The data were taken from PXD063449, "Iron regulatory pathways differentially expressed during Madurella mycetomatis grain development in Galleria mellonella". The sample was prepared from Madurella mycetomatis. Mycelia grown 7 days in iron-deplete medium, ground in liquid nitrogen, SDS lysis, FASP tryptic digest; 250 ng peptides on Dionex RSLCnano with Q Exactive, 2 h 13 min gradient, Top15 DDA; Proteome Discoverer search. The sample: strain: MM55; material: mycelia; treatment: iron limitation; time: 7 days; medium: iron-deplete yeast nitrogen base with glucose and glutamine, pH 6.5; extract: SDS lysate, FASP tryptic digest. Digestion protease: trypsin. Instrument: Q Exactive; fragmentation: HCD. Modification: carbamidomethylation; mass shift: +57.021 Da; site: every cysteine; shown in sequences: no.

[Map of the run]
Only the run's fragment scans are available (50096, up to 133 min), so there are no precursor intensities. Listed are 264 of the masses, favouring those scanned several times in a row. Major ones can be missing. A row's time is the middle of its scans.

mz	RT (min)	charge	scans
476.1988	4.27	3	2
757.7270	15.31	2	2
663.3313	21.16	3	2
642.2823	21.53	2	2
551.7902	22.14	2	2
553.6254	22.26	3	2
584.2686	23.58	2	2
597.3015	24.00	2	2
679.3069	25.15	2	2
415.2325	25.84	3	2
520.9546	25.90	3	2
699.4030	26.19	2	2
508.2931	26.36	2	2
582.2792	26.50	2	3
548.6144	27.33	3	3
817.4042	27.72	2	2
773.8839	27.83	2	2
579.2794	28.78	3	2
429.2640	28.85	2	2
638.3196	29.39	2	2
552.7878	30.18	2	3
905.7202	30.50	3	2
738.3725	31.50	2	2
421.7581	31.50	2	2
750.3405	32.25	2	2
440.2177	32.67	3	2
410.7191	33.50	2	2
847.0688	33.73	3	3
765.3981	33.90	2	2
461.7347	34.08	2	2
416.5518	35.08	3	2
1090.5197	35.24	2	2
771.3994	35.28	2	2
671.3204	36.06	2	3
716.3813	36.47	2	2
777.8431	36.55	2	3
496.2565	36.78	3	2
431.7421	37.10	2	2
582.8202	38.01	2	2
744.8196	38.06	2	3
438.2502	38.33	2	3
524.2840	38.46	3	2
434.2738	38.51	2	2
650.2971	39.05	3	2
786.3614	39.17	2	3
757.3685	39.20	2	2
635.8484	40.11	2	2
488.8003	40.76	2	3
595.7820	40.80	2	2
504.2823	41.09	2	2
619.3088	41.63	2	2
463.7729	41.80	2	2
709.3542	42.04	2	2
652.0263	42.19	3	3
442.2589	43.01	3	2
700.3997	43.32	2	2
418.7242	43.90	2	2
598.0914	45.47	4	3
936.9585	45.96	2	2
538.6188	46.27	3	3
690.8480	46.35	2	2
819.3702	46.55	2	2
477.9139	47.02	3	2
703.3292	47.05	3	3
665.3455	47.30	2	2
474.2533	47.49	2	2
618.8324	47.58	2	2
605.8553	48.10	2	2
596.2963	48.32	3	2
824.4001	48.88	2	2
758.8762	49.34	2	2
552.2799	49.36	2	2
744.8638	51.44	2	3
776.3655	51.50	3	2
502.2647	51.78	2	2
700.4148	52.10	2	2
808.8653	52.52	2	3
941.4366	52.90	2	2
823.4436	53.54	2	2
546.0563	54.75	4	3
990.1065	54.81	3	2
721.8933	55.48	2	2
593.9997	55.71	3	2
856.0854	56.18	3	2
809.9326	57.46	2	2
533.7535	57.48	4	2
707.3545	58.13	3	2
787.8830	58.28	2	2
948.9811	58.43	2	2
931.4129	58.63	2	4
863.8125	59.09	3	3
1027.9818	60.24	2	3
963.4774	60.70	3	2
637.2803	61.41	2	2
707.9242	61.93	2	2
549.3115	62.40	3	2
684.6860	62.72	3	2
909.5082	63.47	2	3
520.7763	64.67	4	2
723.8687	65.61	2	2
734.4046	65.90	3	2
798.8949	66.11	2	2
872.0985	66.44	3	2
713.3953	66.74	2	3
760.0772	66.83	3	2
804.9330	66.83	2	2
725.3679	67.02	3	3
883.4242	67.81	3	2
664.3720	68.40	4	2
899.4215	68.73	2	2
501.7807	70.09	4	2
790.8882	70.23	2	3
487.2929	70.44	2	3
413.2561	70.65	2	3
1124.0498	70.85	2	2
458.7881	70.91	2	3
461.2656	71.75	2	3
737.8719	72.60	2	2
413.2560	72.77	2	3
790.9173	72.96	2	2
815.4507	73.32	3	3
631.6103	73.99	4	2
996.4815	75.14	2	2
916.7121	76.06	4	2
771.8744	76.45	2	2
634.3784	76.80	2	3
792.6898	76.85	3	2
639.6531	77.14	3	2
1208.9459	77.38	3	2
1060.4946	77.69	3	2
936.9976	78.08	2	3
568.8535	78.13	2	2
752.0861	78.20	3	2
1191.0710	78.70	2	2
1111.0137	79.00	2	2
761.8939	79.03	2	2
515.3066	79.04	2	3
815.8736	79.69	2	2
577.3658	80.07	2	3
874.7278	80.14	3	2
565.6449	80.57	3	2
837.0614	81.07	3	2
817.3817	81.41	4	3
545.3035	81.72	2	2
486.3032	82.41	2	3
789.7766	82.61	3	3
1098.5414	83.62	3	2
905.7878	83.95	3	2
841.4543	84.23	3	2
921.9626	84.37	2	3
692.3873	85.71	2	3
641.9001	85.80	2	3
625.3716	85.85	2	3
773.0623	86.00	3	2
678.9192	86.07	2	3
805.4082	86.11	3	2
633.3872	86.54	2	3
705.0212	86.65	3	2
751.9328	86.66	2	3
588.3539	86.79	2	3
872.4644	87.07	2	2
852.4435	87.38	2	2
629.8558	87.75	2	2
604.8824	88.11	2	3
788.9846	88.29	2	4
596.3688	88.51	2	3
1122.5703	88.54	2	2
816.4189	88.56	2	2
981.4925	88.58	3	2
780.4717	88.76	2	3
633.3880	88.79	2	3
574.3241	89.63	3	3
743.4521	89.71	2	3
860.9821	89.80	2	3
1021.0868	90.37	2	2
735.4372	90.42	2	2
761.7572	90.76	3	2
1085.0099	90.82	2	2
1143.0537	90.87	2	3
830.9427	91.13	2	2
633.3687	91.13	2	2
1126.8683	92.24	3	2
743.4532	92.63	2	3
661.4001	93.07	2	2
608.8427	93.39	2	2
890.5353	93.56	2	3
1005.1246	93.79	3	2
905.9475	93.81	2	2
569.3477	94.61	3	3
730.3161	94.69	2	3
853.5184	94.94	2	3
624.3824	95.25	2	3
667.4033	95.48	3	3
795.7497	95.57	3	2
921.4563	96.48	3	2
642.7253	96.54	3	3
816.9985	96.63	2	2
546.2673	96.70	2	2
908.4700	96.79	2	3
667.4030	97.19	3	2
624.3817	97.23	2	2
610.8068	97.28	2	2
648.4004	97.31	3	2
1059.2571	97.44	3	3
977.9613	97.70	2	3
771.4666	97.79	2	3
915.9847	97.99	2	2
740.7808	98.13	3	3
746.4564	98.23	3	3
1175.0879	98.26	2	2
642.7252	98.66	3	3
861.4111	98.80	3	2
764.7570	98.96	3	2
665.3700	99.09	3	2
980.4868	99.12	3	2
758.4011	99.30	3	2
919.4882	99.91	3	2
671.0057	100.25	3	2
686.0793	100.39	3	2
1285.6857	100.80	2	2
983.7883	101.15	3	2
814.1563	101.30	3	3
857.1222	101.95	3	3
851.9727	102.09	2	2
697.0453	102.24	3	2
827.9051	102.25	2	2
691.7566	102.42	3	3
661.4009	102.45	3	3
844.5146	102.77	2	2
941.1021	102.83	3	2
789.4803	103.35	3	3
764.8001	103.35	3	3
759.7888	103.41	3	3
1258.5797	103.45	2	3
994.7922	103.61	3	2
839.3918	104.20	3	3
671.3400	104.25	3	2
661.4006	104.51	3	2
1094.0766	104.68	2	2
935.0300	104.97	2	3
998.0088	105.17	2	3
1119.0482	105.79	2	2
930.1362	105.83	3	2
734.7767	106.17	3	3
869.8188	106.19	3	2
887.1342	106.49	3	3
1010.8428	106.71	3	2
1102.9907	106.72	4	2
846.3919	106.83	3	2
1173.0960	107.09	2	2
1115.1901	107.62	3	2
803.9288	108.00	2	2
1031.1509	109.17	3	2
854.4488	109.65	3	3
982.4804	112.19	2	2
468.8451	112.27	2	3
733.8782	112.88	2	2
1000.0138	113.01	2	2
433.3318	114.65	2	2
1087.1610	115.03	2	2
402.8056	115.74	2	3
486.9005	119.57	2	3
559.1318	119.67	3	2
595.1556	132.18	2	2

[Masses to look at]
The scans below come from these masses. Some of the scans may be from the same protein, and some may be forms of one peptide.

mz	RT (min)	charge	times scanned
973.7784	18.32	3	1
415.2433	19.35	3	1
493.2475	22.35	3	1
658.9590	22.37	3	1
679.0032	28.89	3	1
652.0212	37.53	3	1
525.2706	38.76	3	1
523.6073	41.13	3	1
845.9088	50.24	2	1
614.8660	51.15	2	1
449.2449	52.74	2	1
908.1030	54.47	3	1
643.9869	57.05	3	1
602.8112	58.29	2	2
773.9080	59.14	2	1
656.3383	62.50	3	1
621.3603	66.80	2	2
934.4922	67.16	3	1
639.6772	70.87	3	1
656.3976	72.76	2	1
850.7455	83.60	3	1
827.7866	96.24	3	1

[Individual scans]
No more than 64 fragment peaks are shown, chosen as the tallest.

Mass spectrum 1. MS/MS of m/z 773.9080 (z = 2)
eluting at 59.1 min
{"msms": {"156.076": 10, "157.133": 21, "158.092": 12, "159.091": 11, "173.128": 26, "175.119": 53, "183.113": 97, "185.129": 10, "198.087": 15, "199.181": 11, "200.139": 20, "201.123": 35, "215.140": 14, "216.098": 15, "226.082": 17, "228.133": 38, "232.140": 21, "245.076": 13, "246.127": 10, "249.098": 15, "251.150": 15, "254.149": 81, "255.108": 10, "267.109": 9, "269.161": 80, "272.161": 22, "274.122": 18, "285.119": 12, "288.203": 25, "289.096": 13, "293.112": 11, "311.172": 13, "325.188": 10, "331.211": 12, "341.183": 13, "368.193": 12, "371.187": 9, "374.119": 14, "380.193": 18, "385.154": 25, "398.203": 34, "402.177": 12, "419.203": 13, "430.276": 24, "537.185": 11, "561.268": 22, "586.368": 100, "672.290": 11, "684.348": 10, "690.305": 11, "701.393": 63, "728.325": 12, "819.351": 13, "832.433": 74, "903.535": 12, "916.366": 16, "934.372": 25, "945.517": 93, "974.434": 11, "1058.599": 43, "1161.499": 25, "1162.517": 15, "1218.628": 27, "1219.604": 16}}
Peak labels: 175.12 is y1 +R, 232.14 is y2 +G, 331.21 is y3 +V, 430.28 is y4 +V, 586.37 is y6 +GV, 701.39 is y7 +D, 832.43 is y8 +M, 945.52 is y9 +L, 1058.60 is y10 +L, 1218.63 is y11 +C, 201.12 is b2 +LS, 158.09 is y1-NH3, 183.11 is b2-H2O, 311.17 is b3-H2O, 173.13 is a2, 198.09 is internal-SQ-H2O, 216.10 is internal-SQ, 246.13 is internal-CL-CO, 274.12 is internal-CL, 289.10 is internal-QC, 402.18 is internal-QCL
Match: LSQCLLMDGVVVGR
Confidence in the match: 0.99
Not ruled out: n/a
From: Mannose-1-phosphate guanyltransferase (MMYC01_202006, A0A175W5S9)

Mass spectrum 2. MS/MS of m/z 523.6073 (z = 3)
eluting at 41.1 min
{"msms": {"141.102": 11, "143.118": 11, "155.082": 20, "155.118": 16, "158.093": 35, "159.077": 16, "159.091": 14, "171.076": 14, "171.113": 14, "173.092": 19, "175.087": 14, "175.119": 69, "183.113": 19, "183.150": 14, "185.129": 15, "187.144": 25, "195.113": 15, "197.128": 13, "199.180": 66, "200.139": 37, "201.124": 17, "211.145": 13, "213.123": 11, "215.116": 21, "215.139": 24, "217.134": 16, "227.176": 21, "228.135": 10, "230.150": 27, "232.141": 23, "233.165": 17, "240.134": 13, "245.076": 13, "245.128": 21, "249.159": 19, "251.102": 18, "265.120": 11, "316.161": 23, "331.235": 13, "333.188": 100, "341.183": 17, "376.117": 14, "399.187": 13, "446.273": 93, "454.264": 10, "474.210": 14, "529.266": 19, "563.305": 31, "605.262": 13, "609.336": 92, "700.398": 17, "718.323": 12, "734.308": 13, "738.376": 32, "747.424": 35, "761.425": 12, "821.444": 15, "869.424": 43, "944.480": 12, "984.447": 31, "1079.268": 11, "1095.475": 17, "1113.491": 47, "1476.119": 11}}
Peak labels: 175.12 is y1 +R, 232.14 is y2 +G, 333.19 is y3 +T, 446.27 is y4 +L, 609.34 is y5 +Y, 738.38 is y6 +E, 869.42 is y7 +M, 984.45 is y8 +D, 1113.49 is y9 +E, 227.18 is b2 +IL, 158.09 is y1-NH3, 215.12 is y2-NH3, 316.16 is y3-NH3, 1095.48 is y9-H2O, 199.18 is a2, 159.08 is internal-TG, 187.14 is internal-LT-CO, 197.13 is internal-LT-H2O, 215.14 is internal-LT, 230.15 is internal-TK, 245.08 is internal-ED, 376.12 is internal-EDM
Match: ILTKEDMEYLTGR
Confidence in the match: 0.90
Not ruled out: n/a
From: Mitochondrial respiratory chain complexes assembly protein YTA12 (MMYC01_200673, A0A175WE04)

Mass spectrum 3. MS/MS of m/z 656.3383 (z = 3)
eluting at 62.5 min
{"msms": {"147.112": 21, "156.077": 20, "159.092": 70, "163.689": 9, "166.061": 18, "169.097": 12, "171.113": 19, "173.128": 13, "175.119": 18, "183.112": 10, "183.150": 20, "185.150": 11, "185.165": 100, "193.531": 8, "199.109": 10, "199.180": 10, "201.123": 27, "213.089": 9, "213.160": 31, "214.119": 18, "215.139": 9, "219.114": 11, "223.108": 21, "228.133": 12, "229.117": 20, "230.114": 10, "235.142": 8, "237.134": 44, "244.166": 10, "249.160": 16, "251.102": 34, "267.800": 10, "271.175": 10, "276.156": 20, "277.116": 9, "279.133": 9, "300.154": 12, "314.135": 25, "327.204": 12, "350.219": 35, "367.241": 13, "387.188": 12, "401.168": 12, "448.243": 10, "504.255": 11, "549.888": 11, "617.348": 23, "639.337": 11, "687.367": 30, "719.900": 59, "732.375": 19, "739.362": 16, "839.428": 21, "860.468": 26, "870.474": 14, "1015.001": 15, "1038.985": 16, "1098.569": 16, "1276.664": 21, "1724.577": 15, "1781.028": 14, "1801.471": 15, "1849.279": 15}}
Peak labels: 147.11 is y1 +K, 276.16 is y2 +E, 617.35 is y5 +LVE, 732.38 is y6 +D, 860.47 is y7 +K, 1276.66 is y11, 687.37 is y12++ +P, 213.16 is b2 +LV, 387.19 is y3-H2O, 185.17 is a2, 314.14 is internal-PTD, 401.17 is internal-PTDS
Match: LVYSMPTDSLKDLVEEK
Confidence in the match: 0.99
Not ruled out: n/a
From: Mannose-1-phosphate guanyltransferase (MMYC01_202006, A0A175W5S9)

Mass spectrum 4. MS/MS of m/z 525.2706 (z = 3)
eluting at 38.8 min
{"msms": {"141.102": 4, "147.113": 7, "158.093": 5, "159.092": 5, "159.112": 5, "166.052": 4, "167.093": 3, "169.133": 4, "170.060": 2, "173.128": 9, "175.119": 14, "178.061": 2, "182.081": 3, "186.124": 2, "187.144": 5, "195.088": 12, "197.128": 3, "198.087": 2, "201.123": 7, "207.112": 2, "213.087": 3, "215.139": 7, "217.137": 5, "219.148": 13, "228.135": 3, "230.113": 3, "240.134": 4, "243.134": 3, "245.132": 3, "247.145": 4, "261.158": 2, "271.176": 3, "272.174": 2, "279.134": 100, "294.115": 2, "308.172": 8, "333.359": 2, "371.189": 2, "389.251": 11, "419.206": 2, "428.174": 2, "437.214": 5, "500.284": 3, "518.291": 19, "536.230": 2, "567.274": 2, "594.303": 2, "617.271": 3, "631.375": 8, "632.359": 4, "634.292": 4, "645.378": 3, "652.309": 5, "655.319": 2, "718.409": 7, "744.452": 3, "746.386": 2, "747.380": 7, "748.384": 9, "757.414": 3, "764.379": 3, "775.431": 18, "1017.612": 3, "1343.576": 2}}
Peak labels: 175.12 is y1 +R, 389.25 is y3 +TL, 518.29 is y4 +E, 631.38 is y5 +I, 718.41 is y6 +S, 775.43 is y7 +G, 195.09 is b2 +GH, 308.17 is b3 +L, 437.21 is b4 +E, 652.31 is b6 +QS, 158.09 is y1-NH3, 271.18 is y2-NH3, 186.12 is y3-H2O++, 500.28 is y4-H2O, 757.41 is y7-H2O, 419.21 is b4-H2O, 634.29 is b6-H2O, 167.09 is a2, 371.19 is internal-LEQ
Match: GHLEQSFGSIETLR
Confidence in the match: 0.99
Not ruled out: n/a
From: Superoxide dismutase [Fe] (MMYC01_206432, A0A175W200)

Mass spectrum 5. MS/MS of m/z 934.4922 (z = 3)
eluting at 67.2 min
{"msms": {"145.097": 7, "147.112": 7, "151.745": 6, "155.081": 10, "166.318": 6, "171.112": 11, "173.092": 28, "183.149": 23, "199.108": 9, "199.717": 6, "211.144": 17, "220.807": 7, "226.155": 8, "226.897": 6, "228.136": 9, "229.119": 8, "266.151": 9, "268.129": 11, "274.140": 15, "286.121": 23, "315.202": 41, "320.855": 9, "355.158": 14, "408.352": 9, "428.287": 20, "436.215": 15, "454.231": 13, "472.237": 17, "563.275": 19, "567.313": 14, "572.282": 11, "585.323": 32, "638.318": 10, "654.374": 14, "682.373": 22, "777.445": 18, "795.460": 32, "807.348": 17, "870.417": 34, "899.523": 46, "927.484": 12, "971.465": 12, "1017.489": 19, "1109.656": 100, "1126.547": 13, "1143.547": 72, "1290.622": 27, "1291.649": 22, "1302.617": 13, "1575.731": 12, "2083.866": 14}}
Peak labels: 147.11 is y1 +K, 315.20 is y3 +PA, 428.29 is y4 +L, 899.52 is y9, 1109.66 is y11 +PL, 173.09 is b2 +TA, 274.14 is b3 +T, 927.48 is b9, 1143.55 is b11 +TD, 572.28 is b11++, 1290.62 is b12 +F, 155.08 is b2-H2O, 563.28 is b11-H2O++, 1575.73 is b15-H2O, 145.10 is a2, 171.11 is internal-TP-CO, 183.15 is internal-PI-CO, 199.11 is internal-TP, 211.14 is internal-PI, 472.24 is internal-PTSSV, 585.32 is internal-PTSSVL
Match: TATPIKGEETDFMATVPLPTSSVLPAK
Confidence in the match: 0.90
Not ruled out: n/a
From: Mannose-1-phosphate guanyltransferase (MMYC01_202006, A0A175W5S9)

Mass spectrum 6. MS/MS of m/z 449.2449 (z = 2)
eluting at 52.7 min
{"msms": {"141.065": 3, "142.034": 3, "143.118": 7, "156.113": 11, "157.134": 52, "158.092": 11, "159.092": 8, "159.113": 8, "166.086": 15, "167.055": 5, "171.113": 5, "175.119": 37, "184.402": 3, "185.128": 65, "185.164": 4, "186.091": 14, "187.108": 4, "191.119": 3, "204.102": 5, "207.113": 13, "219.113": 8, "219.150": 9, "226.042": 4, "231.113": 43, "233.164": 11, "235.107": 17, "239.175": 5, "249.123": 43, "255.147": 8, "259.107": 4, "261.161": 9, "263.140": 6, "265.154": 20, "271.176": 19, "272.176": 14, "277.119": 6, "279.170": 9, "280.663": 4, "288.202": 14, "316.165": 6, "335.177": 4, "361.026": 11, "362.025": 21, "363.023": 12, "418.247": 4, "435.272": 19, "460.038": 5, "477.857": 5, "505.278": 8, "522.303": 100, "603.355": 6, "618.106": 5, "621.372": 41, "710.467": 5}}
Peak labels: 175.12 is y1 +R, 288.20 is y2 +L, 435.27 is y3 +F, 522.30 is y4 +S, 621.37 is y5 +V, 277.12 is b2 +EF, 158.09 is y1-NH3, 271.18 is y2-NH3, 418.25 is y3-NH3, 505.28 is y4-NH3, 259.11 is b2-H2O, 249.12 is a2, 159.11 is internal-VS-CO, 187.11 is internal-VS, 207.11 is internal-SF-CO, 233.16 is internal-FL-CO, 235.11 is internal-SF, 261.16 is internal-FL
Match: EFVSFLR
Confidence in the match: 0.99
Not ruled out: n/a
From: Mitochondrial respiratory chain complexes assembly protein YTA12 (MMYC01_200673, A0A175WE04)

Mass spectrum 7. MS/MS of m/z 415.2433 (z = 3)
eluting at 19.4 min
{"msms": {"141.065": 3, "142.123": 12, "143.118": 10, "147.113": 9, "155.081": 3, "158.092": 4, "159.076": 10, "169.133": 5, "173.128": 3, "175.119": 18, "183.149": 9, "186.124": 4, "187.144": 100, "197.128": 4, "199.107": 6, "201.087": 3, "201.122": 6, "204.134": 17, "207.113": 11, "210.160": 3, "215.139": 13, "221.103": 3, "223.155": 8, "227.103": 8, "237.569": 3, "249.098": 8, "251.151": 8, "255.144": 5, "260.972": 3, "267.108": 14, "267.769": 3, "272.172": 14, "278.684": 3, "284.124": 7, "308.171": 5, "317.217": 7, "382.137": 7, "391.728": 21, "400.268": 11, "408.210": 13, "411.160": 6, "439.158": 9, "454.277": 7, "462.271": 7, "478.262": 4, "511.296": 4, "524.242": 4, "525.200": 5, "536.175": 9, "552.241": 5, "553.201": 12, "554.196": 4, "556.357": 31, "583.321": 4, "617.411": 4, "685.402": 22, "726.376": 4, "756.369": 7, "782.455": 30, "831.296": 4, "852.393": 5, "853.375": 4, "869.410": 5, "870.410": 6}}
Peak labels: 175.12 is y1 +R, 272.17 is y2 +P, 400.27 is y3 +K, 556.36 is y5 +GV, 278.68 is y5++, 685.40 is y6 +E, 782.46 is y7 +P, 391.73 is y7++, 462.27 is b4, 158.09 is y1-NH3, 255.14 is y2-NH3, 210.16 is b2-H2O, 478.26 is b9-NH3++, 284.12 is internal-PEG
Match: KVAYPEGVKPR
Confidence in the match: 0.99
Not ruled out: n/a
From: Mannose-1-phosphate guanyltransferase (MMYC01_202006, A0A175W5S9)

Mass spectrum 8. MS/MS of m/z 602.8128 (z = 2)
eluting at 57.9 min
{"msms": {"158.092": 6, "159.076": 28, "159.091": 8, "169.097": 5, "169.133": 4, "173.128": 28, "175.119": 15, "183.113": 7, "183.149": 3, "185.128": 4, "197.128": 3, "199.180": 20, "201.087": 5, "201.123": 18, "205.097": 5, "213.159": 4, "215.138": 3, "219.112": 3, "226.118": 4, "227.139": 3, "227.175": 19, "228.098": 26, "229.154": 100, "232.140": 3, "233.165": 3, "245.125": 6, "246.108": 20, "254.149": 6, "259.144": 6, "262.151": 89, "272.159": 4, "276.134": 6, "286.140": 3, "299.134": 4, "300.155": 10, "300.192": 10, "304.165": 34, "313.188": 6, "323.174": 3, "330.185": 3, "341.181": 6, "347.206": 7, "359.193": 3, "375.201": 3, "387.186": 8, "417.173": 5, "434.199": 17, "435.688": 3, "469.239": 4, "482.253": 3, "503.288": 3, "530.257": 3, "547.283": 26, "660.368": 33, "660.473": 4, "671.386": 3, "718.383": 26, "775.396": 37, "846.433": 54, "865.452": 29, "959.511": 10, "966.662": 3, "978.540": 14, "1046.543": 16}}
Peak labels: 175.12 is y1 +R, 262.15 is y2 +S, 434.20 is y4 +GD, 547.28 is y5 +L, 660.37 is y6 +L, 775.40 is y7 +D, 846.43 is y8 +A, 959.51 is y9 +L, 1046.54 is y10 +S, 159.08 is b2 +SA, 246.11 is b3 +S, 359.19 is b4 +L, 158.09 is y1-NH3, 245.13 is y2-NH3, 417.17 is y4-NH3, 530.26 is y5-NH3, 228.10 is b3-H2O, 341.18 is b4-H2O, 173.13 is internal-SL-CO, 183.11 is internal-SL-H2O, 185.13 is internal-LA, 199.18 is internal-LL-CO, 201.12 is internal-SL, 227.18 is internal-LL, 254.15 is internal-ASL-H2O, 272.16 is internal-ASL, 286.14 is internal-LGD, 300.16 is internal-LAD, 387.19 is internal-SLAD
Match: SASLADLLGDSR
Confidence in the match: 0.99
Not ruled out: n/a
From: Mannose-1-phosphate guanyltransferase (MMYC01_202006, A0A175W5S9)

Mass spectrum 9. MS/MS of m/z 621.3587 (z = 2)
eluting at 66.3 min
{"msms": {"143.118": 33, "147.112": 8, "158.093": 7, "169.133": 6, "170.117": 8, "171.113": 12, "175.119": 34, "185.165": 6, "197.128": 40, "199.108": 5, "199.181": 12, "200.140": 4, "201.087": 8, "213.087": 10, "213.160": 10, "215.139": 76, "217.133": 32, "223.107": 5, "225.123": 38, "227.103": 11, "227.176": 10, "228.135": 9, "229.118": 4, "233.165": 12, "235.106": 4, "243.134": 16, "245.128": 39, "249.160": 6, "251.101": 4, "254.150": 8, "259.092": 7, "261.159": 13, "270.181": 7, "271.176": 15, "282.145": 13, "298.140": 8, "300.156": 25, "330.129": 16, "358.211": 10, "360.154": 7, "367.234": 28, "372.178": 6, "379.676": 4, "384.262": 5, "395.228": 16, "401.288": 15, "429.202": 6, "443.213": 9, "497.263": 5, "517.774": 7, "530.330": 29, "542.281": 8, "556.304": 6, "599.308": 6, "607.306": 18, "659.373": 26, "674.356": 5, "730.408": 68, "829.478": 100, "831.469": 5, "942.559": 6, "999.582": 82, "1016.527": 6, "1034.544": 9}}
Peak labels: 175.12 is y1 +R, 401.29 is y3 +LL, 530.33 is y4 +E, 659.37 is y5 +E, 730.41 is y6 +A, 829.48 is y7 +V, 942.56 is y8 +I, 999.58 is y9 +G, 243.13 is b2 +EI, 300.16 is b3 +G, 158.09 is y1-NH3, 271.18 is y2-NH3, 384.26 is y3-NH3, 225.12 is b2-H2O, 282.15 is b3-H2O, 395.23 is b4-H2O, 215.14 is a2, 143.12 is internal-IG-CO, 171.11 is internal-IG, 185.17 is internal-IV-CO, 199.18 is internal-LL-CO, 201.09 is internal-AE, 213.16 is internal-IV, 227.18 is internal-LL, 259.09 is internal-EE, 270.18 is internal-GIV, 330.13 is internal-AEE, 372.18 is internal-EEL, 443.21 is internal-AEEL
Match: EIGIVAEELLR
Confidence in the match: 0.99
Not ruled out: n/a
From: Mitochondrial respiratory chain complexes assembly protein YTA12 (MMYC01_200673, A0A175WE04)

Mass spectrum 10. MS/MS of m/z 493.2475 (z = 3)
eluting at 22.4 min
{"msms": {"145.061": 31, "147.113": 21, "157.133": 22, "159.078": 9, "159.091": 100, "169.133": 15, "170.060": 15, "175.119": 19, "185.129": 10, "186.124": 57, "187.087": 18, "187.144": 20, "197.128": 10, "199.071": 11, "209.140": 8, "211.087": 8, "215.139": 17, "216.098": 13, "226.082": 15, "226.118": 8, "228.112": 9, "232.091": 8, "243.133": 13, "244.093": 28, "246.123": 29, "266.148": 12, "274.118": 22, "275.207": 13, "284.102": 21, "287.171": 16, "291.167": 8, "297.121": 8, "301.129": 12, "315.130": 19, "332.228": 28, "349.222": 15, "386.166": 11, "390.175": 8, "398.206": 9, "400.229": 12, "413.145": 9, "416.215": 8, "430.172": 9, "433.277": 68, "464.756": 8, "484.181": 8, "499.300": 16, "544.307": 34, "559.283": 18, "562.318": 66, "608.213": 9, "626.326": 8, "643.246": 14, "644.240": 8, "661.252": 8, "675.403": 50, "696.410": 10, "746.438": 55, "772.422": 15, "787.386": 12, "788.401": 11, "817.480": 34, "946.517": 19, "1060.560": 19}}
Peak labels: 147.11 is y1 +K, 275.21 is y2 +K, 332.23 is y3 +G, 433.28 is y4 +T, 562.32 is y5 +E, 675.40 is y6 +I, 746.44 is y7 +A, 817.48 is y8 +A, 946.52 is y9 +E, 1060.56 is y10 +N, 145.06 is b2 +SG, 232.09 is b3 +S, 661.25 is b6 +WNE, 544.31 is y5-H2O, 464.76 is y9-H2O++, 643.25 is b6-H2O, 157.13 is internal-AI-CO, 185.13 is internal-AI, 186.12 is internal-GK, 215.14 is internal-IE-CO, 216.10 is internal-NE-CO, 226.08 is internal-NE-H2O, 243.13 is internal-IE, 244.09 is internal-NE, 246.12 is internal-SW-CO, 274.12 is internal-SW, 287.17 is internal-TGK, 297.12 is internal-NEA-H2O, 301.13 is internal-WN, 315.13 is internal-NEA, 386.17 is internal-NEAA, 416.22 is internal-ETGK, 430.17 is internal-WNE, 159.09 is Imm-W
Match: SGSWNEAAIETGKK
Confidence in the match: 0.99
Not ruled out: n/a
From: Superoxide dismutase [Fe] (MMYC01_206432, A0A175W200)

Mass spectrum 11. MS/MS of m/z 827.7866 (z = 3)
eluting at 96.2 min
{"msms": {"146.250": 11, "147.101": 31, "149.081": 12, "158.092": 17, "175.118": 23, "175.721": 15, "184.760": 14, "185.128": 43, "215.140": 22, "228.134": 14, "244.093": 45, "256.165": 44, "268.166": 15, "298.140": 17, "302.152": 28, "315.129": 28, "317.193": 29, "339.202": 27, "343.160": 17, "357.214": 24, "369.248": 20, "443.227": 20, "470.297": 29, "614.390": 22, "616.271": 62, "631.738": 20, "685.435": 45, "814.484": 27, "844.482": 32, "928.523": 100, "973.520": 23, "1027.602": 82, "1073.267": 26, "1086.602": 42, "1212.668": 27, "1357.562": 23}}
Peak labels: 175.12 is y1 +R, 317.19 is y3 +AA, 685.44 is y7, 814.48 is y8 +E, 928.52 is y9 +N, 1212.67 is y12 +NAV, 185.13 is b2 +LA, 256.17 is b3 +A, 369.25 is b4 +L, 470.30 is b5 +T, 158.09 is y1-NH3, 215.14 is internal-LT, 244.09 is internal-NE, 302.15 is internal-PGF, 315.13 is internal-NEA, 343.16 is internal-VNE, 357.21 is internal-AALT
Match: LAALTPGFAGADIANAVNEAALIAAR
Confidence in the match: 0.90
Not ruled out: n/a
From: Mitochondrial respiratory chain complexes assembly protein YTA12 (MMYC01_200673, A0A175WE04)

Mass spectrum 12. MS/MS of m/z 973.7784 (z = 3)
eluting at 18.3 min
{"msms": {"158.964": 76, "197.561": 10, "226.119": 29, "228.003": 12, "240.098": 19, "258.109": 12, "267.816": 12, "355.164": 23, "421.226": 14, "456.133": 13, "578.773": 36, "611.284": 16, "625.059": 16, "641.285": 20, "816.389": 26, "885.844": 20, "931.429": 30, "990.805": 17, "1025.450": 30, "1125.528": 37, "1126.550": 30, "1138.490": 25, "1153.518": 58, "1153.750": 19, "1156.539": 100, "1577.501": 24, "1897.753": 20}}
Peak labels: 816.39 is y6, 931.43 is y7 +D, 1156.54 is y9 +PQ, 578.77 is y9++, 641.29 is b5, 1025.45 is b8 +QQQ, 1153.52 is b9 +Q, 1125.53 is a9, 226.12 is internal-QP, 240.10 is internal-EQ-H2O, 258.11 is internal-EQ
Match: REPEEQQQQPQEQQPQDQQEQQR
Confidence in the match: 0.90
Not ruled out: n/a
From: Mitochondrial respiratory chain complexes assembly protein YTA12 (MMYC01_200673, A0A175WE04)

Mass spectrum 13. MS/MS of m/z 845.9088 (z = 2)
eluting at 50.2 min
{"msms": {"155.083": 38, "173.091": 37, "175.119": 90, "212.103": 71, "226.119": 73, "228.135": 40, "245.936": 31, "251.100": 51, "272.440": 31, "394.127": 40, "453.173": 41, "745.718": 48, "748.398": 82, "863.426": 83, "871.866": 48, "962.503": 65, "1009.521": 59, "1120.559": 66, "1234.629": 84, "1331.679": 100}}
Peak labels: 175.12 is y1 +R, 748.40 is y6, 863.43 is y7 +D, 962.50 is y8 +V, 1120.56 is y10 +SA, 1234.63 is y11 +N, 1331.68 is y12 +P, 173.09 is b2 +AT, 155.08 is b2-H2O, 226.12 is b3-H2O, 212.10 is internal-PN
Match: ATADPNSAVDISLMER picked at isotope +1
Confidence in the match: 0.99
Not ruled out: n/a
From: Ankyrin repeat protein nuc-2 (MMYC01_205404, A0A175W1Y7)

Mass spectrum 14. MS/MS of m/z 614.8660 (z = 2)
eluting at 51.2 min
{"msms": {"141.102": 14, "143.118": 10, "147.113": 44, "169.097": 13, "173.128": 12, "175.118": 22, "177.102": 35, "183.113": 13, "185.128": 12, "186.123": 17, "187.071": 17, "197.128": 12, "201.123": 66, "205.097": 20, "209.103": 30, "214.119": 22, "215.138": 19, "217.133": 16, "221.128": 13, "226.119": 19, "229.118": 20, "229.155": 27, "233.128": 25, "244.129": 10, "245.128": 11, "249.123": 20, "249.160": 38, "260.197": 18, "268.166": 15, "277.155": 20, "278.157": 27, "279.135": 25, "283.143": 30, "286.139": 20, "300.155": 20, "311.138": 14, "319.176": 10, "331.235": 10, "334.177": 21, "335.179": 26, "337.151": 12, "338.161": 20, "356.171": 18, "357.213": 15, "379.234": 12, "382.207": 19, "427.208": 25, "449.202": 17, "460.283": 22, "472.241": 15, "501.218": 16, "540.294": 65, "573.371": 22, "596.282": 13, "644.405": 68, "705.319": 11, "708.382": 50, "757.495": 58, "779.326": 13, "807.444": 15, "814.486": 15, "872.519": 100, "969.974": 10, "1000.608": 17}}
Peak labels: 175.12 is y1 +R, 460.28 is y4 +LTA, 573.37 is y5 +L, 644.41 is y6 +A, 757.50 is y7 +I, 872.52 is y8 +D, 1000.61 is y9 +K, 229.12 is b2 +DI, 357.21 is b3 +K, 472.24 is b4 +D, 201.12 is a2, 300.16 is internal-DIA
Match: DIKDIALLTAR
Confidence in the match: 0.99
Not ruled out: n/a
From: Superoxide dismutase [Fe] (MMYC01_206432, A0A175W200)

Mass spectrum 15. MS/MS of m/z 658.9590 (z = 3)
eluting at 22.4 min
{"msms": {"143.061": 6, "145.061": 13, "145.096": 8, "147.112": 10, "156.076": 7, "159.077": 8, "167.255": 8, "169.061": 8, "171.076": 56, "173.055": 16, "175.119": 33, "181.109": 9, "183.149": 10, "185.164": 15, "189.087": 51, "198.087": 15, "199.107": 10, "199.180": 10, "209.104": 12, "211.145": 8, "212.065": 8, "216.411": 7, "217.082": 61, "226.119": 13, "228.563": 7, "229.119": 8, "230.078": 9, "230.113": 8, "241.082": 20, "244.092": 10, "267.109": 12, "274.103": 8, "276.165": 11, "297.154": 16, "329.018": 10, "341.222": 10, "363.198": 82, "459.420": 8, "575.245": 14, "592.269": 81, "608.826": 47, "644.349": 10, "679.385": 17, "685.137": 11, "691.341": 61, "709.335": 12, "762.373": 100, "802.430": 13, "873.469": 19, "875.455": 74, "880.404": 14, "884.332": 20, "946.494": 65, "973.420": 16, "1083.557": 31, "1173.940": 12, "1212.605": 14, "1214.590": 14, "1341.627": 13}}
Peak labels: 175.12 is y1 +R, 276.17 is y2 +T, 363.20 is y3 +S, 592.27 is y6 +GGD, 691.34 is y7 +V, 762.37 is y8 +A, 875.46 is y9 +L, 946.49 is y10 +A, 1083.56 is y11 +H, 1212.61 is y12 +E, 1341.63 is y13 +E, 217.08 is b2 +TD, 274.10 is b3 +G, 575.25 is y6-NH3, 189.09 is a2, 145.06 is internal-GS, 173.06 is internal-DG, 181.11 is internal-HA-CO, 209.10 is internal-HA, 230.08 is internal-DGG, 267.11 is internal-EH
Match: TDGGSSEEEHALAVGGDSTR
Confidence in the match: 0.99
Not ruled out: n/a
From: Mannose-1-phosphate guanyltransferase (MMYC01_202006, A0A175W5S9)

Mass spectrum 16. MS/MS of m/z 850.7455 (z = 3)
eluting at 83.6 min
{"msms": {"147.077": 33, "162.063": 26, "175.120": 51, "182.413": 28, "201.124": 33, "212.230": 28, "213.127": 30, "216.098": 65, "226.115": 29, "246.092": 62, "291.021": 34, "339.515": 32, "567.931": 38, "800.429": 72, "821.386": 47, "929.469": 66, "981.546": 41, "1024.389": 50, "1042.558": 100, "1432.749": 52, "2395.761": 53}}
Peak labels: 175.12 is y1 +R, 800.43 is y6, 929.47 is y7 +E, 1042.56 is y8 +L, 216.10 is b2 +SQ
Match: SQTDIDDSEKEFILEYYSLVR
Confidence in the match: 0.90
Not ruled out: n/a
From: Prestalk A differentiation protein A (MMYC01_202706, A0A175WAG5)

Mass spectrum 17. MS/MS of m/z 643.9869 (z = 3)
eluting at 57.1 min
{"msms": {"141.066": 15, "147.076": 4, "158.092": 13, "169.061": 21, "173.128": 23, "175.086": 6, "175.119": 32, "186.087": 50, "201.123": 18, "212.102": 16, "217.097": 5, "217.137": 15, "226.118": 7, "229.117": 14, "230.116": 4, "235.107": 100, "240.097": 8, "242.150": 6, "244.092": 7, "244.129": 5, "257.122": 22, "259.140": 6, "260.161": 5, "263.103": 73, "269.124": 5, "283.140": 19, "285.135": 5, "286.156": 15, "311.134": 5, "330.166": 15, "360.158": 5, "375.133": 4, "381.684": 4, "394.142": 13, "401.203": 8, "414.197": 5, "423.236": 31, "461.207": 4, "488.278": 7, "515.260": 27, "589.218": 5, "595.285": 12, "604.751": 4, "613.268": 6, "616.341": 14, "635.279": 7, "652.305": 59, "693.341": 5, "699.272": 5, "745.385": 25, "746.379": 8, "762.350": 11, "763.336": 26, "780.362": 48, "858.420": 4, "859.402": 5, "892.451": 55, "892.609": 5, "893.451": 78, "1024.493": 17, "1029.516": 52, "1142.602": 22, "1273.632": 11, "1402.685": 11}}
Peak labels: 175.12 is y1 +R, 488.28 is y4 +AIE, 616.34 is y5 +Q, 745.39 is y6 +E, 892.45 is y7 +F, 1029.52 is y8 +H, 515.26 is y8++, 1142.60 is y9 +I, 1273.63 is y10 +M, 1402.69 is y11 +E, 186.09 is b2 +AN, 257.12 is b3 +A, 286.16 is y2-H2O, 693.34 is y11-NH3++, 169.06 is b2-NH3, 240.10 is b3-NH3, 311.13 is b4-NH3, 158.09 is a2, 226.12 is internal-AAT-H2O, 244.13 is internal-AAT, 330.17 is internal-TVE, 360.16 is internal-VEM, 401.20 is internal-ATVE, 461.21 is internal-TVEM
Match: ANAATVEMIHFEQAIER
Confidence in the match: 0.99
Not ruled out: n/a
From: Mitochondrial respiratory chain complexes assembly protein YTA12 (MMYC01_200673, A0A175WE04)

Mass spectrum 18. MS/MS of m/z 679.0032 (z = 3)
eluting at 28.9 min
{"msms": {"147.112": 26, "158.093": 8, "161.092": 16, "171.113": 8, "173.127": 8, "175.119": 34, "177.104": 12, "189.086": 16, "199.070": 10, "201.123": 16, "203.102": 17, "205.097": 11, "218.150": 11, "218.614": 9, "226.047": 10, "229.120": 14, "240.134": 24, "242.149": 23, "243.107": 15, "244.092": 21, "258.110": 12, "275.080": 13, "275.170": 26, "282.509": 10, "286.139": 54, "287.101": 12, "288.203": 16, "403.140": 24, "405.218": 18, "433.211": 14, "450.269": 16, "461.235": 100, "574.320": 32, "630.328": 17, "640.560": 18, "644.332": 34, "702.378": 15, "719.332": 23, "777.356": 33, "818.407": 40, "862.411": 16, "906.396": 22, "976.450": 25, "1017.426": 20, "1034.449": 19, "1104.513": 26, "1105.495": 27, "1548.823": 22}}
Peak labels: 147.11 is y1 +K, 218.15 is y2 +A, 275.17 is y3 +G, 461.24 is y5 +GE, 574.32 is y6 +I, 702.38 is y7 +Q, 862.41 is y8 +C, 976.45 is y9 +N, 1104.51 is y11 +GA, 189.09 is b2 +TS, 719.33 is b6, 818.41 is b7 +V, 201.12 is y2-NH3, 161.09 is a2, 242.15 is internal-IGA, 243.11 is internal-GAN, 244.09 is internal-GEG, 258.11 is internal-EGA, 403.14 is internal-NCQ
Match: TSIKECVIGANCQIGEGAK
Confidence in the match: 0.99
Not ruled out: n/a
From: Mannose-1-phosphate guanyltransferase (MMYC01_202006, A0A175W5S9)

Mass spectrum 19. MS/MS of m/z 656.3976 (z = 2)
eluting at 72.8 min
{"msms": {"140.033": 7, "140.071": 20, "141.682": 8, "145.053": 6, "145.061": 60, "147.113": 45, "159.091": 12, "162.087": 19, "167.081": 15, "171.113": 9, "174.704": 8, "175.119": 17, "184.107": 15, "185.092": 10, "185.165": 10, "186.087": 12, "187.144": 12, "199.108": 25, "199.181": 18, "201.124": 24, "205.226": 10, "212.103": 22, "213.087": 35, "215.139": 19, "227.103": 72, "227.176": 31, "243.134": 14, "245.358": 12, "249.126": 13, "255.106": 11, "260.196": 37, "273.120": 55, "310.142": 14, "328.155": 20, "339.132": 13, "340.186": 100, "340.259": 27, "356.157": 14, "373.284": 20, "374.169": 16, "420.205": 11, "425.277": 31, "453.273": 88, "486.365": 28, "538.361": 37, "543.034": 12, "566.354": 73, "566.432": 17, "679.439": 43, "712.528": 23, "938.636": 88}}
Peak labels: 147.11 is y1 +K, 260.20 is y2 +L, 373.28 is y3 +L, 486.37 is y4 +L, 712.53 is y6 +LL, 938.64 is y8 +PE, 145.06 is b2 +SG, 273.12 is b3 +Q, 374.17 is b4 +T, 255.11 is b3-H2O, 356.16 is b4-H2O, 340.19 is internal-PEL, 340.26 is internal-LLL, 453.27 is internal-PELL, 566.35 is internal-PELLL, 679.44 is internal-PELLLL
Match: SGQTPELLLLLK
Confidence in the match: 0.99
Not ruled out: n/a
From: Ankyrin repeat protein nuc-2 (MMYC01_205404, A0A175W1Y7)

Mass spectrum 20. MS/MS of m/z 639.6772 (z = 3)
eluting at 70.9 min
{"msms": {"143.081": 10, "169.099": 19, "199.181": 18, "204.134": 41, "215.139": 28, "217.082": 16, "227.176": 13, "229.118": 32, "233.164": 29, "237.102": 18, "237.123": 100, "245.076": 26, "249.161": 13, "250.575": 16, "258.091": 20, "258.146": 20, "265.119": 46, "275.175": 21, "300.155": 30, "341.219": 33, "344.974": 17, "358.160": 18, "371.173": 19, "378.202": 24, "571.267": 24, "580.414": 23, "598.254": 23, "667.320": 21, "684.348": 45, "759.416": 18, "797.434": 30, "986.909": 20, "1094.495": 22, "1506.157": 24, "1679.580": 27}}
Peak labels: 204.13 is y2 +GK, 571.27 is b5, 684.35 is b6 +I, 797.43 is b7 +I, 667.32 is b6-NH3
Match: KNAPCIIFIDEIDAIGK
Confidence in the match: 0.85
Not ruled out: n/a
From: Mitochondrial respiratory chain complexes assembly protein YTA12 (MMYC01_200673, A0A175WE04)

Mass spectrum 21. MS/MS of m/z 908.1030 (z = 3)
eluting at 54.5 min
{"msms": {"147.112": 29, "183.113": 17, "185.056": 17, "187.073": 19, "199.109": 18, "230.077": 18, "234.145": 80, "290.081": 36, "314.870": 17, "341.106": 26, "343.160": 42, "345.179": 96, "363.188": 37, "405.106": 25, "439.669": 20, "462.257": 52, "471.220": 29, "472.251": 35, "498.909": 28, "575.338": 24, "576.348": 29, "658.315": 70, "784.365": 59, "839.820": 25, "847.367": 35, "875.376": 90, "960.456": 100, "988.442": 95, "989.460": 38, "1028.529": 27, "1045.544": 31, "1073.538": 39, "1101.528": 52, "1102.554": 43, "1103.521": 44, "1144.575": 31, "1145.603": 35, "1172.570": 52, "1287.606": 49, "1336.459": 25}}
Peak labels: 147.11 is y1 +K, 234.15 is y2 +S, 363.19 is y3 +E, 462.26 is y4 +V, 575.34 is y5 +L, 1045.54 is y9, 472.25 is b4, 658.32 is b6 +GE, 875.38 is b8 +GC, 988.44 is b9 +I, 1101.53 is b10 +L, 1172.57 is b11 +A, 1287.61 is b12 +D, 345.18 is y3-H2O, 1028.53 is y9-NH3, 847.37 is a8, 960.46 is a9, 1073.54 is a10, 1144.58 is a11, 187.07 is internal-GE, 230.08 is internal-DN, 290.08 is internal-CE, 343.16 is internal-VQD, 405.11 is internal-DCE, 471.22 is internal-QDNL
Match: RSEVGEGCILADCEVQDNLLVESK picked at isotope +2
Confidence in the match: 0.99
Not ruled out: n/a
From: Mannose-1-phosphate guanyltransferase (MMYC01_202006, A0A175W5S9)

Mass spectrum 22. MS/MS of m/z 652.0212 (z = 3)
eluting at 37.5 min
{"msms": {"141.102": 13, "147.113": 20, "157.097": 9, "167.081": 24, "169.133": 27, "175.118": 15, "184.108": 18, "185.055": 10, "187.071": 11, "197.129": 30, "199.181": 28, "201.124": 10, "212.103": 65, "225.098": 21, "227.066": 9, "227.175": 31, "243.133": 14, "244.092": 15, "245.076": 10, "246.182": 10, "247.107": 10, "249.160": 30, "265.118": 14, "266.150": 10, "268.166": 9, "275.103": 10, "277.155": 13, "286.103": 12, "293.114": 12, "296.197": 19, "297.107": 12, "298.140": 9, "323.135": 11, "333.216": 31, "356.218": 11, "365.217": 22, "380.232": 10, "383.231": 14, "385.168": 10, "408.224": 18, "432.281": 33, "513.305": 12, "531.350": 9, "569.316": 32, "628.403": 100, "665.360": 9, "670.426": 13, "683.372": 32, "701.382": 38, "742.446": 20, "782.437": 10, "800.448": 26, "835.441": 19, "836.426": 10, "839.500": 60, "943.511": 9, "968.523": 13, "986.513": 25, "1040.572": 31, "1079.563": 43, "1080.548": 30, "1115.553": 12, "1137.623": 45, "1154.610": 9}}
Peak labels: 147.11 is y1 +K, 246.18 is y2 +V, 333.22 is y3 +S, 432.28 is y4 +V, 531.35 is y5 +V, 628.40 is y6 +P, 742.45 is y7 +N, 839.50 is y8 +P, 1154.61 is y11 +ADE, 513.31 is b5, 701.38 is b7 +ST, 800.45 is b8 +V, 986.51 is b10 +AD, 1115.55 is b11 +E, 141.10 is b3-H2O++, 683.37 is b7-H2O, 782.44 is b8-H2O, 296.20 is internal-PVV, 383.23 is internal-PVVS, 408.22 is internal-PNPV
Match: KLGVDSTVADEPNPVVSVK
Confidence in the match: 0.99
Not ruled out: n/a
From: Mannose-1-phosphate guanyltransferase (MMYC01_202006, A0A175W5S9)

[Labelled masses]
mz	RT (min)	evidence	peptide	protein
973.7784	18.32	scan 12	REPEEQQQQPQEQQPQDQQEQQR	Mitochondrial respiratory chain complexes assembly protein YTA12 (A0A175WE04)
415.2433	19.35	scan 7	KVAYPEGVKPR	Mannose-1-phosphate guanyltransferase (A0A175W5S9)
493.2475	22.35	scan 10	SGSWNEAAIETGKK	Superoxide dismutase [Fe] (A0A175W200)
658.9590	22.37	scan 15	TDGGSSEEEHALAVGGDSTR	Mannose-1-phosphate guanyltransferase (A0A175W5S9)
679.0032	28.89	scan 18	TSIKECVIGANCQIGEGAK	Mannose-1-phosphate guanyltransferase (A0A175W5S9)
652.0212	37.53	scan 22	KLGVDSTVADEPNPVVSVK	Mannose-1-phosphate guanyltransferase (A0A175W5S9)
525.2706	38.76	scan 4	GHLEQSFGSIETLR	Superoxide dismutase [Fe] (A0A175W200)
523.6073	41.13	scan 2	ILTKEDMEYLTGR	Mitochondrial respiratory chain complexes assembly protein YTA12 (A0A175WE04)
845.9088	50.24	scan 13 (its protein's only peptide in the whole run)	ATADPNSAVDISLMER picked at isotope +1	Ankyrin repeat protein nuc-2 (A0A175W1Y7) (rests on one peptide)
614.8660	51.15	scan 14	DIKDIALLTAR	Superoxide dismutase [Fe] (A0A175W200)
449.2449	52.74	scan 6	EFVSFLR	Mitochondrial respiratory chain complexes assembly protein YTA12 (A0A175WE04)
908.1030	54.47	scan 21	RSEVGEGCILADCEVQDNLLVESK picked at isotope +2	Mannose-1-phosphate guanyltransferase (A0A175W5S9)
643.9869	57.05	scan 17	ANAATVEMIHFEQAIER	Mitochondrial respiratory chain complexes assembly protein YTA12 (A0A175WE04)
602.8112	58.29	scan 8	SASLADLLGDSR	Mannose-1-phosphate guanyltransferase (A0A175W5S9)
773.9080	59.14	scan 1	LSQCLLMDGVVVGR	Mannose-1-phosphate guanyltransferase (A0A175W5S9)
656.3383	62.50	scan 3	LVYSMPTDSLKDLVEEK	Mannose-1-phosphate guanyltransferase (A0A175W5S9)
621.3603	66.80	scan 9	EIGIVAEELLR	Mitochondrial respiratory chain complexes assembly protein YTA12 (A0A175WE04)
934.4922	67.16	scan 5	TATPIKGEETDFMATVPLPTSSVLPAK	Mannose-1-phosphate guanyltransferase (A0A175W5S9)
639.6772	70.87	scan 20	KNAPCIIFIDEIDAIGK	Mitochondrial respiratory chain complexes assembly protein YTA12 (A0A175WE04)
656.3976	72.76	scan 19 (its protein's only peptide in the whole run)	SGQTPELLLLLK	Ankyrin repeat protein nuc-2 (A0A175W1Y7) (rests on one peptide)
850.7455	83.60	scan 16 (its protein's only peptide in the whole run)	SQTDIDDSEKEFILEYYSLVR	Prestalk A differentiation protein A (A0A175WAG5) (rests on one peptide)
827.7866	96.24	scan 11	LAALTPGFAGADIANAVNEAALIAAR	Mitochondrial respiratory chain complexes assembly protein YTA12 (A0A175WE04)

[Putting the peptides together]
- Scans 1, 3, 5, 7, 8, 15, 18, 21 and 22: 9 peptides of Mannose-1-phosphate guanyltransferase (MMYC01_202006, A0A175W5S9). These scans cover residues 147-158, 176-202, 212-228, 306-344, 421-431, 451-483 and 495-518 of its 573 residues.
- Scans 2, 6, 9, 11, 12, 17 and 20: 7 peptides of Mitochondrial respiratory chain complexes assembly protein YTA12 (MMYC01_200673, A0A175WE04). These scans cover residues 80-102, 335-341, 411-427, 510-565 and 735-745 of its 809 residues.
- Scans 4, 10 and 14: 3 peptides of Superoxide dismutase [Fe] (MMYC01_206432, A0A175W200). These scans cover residues 78-88, 125-138 and 196-209 of its 300 residues.
- Scans 13 and 19: 2 peptides of Ankyrin repeat protein nuc-2 (MMYC01_205404, A0A175W1Y7). These scans cover residues 259-274 and 470-481 of its 979 residues.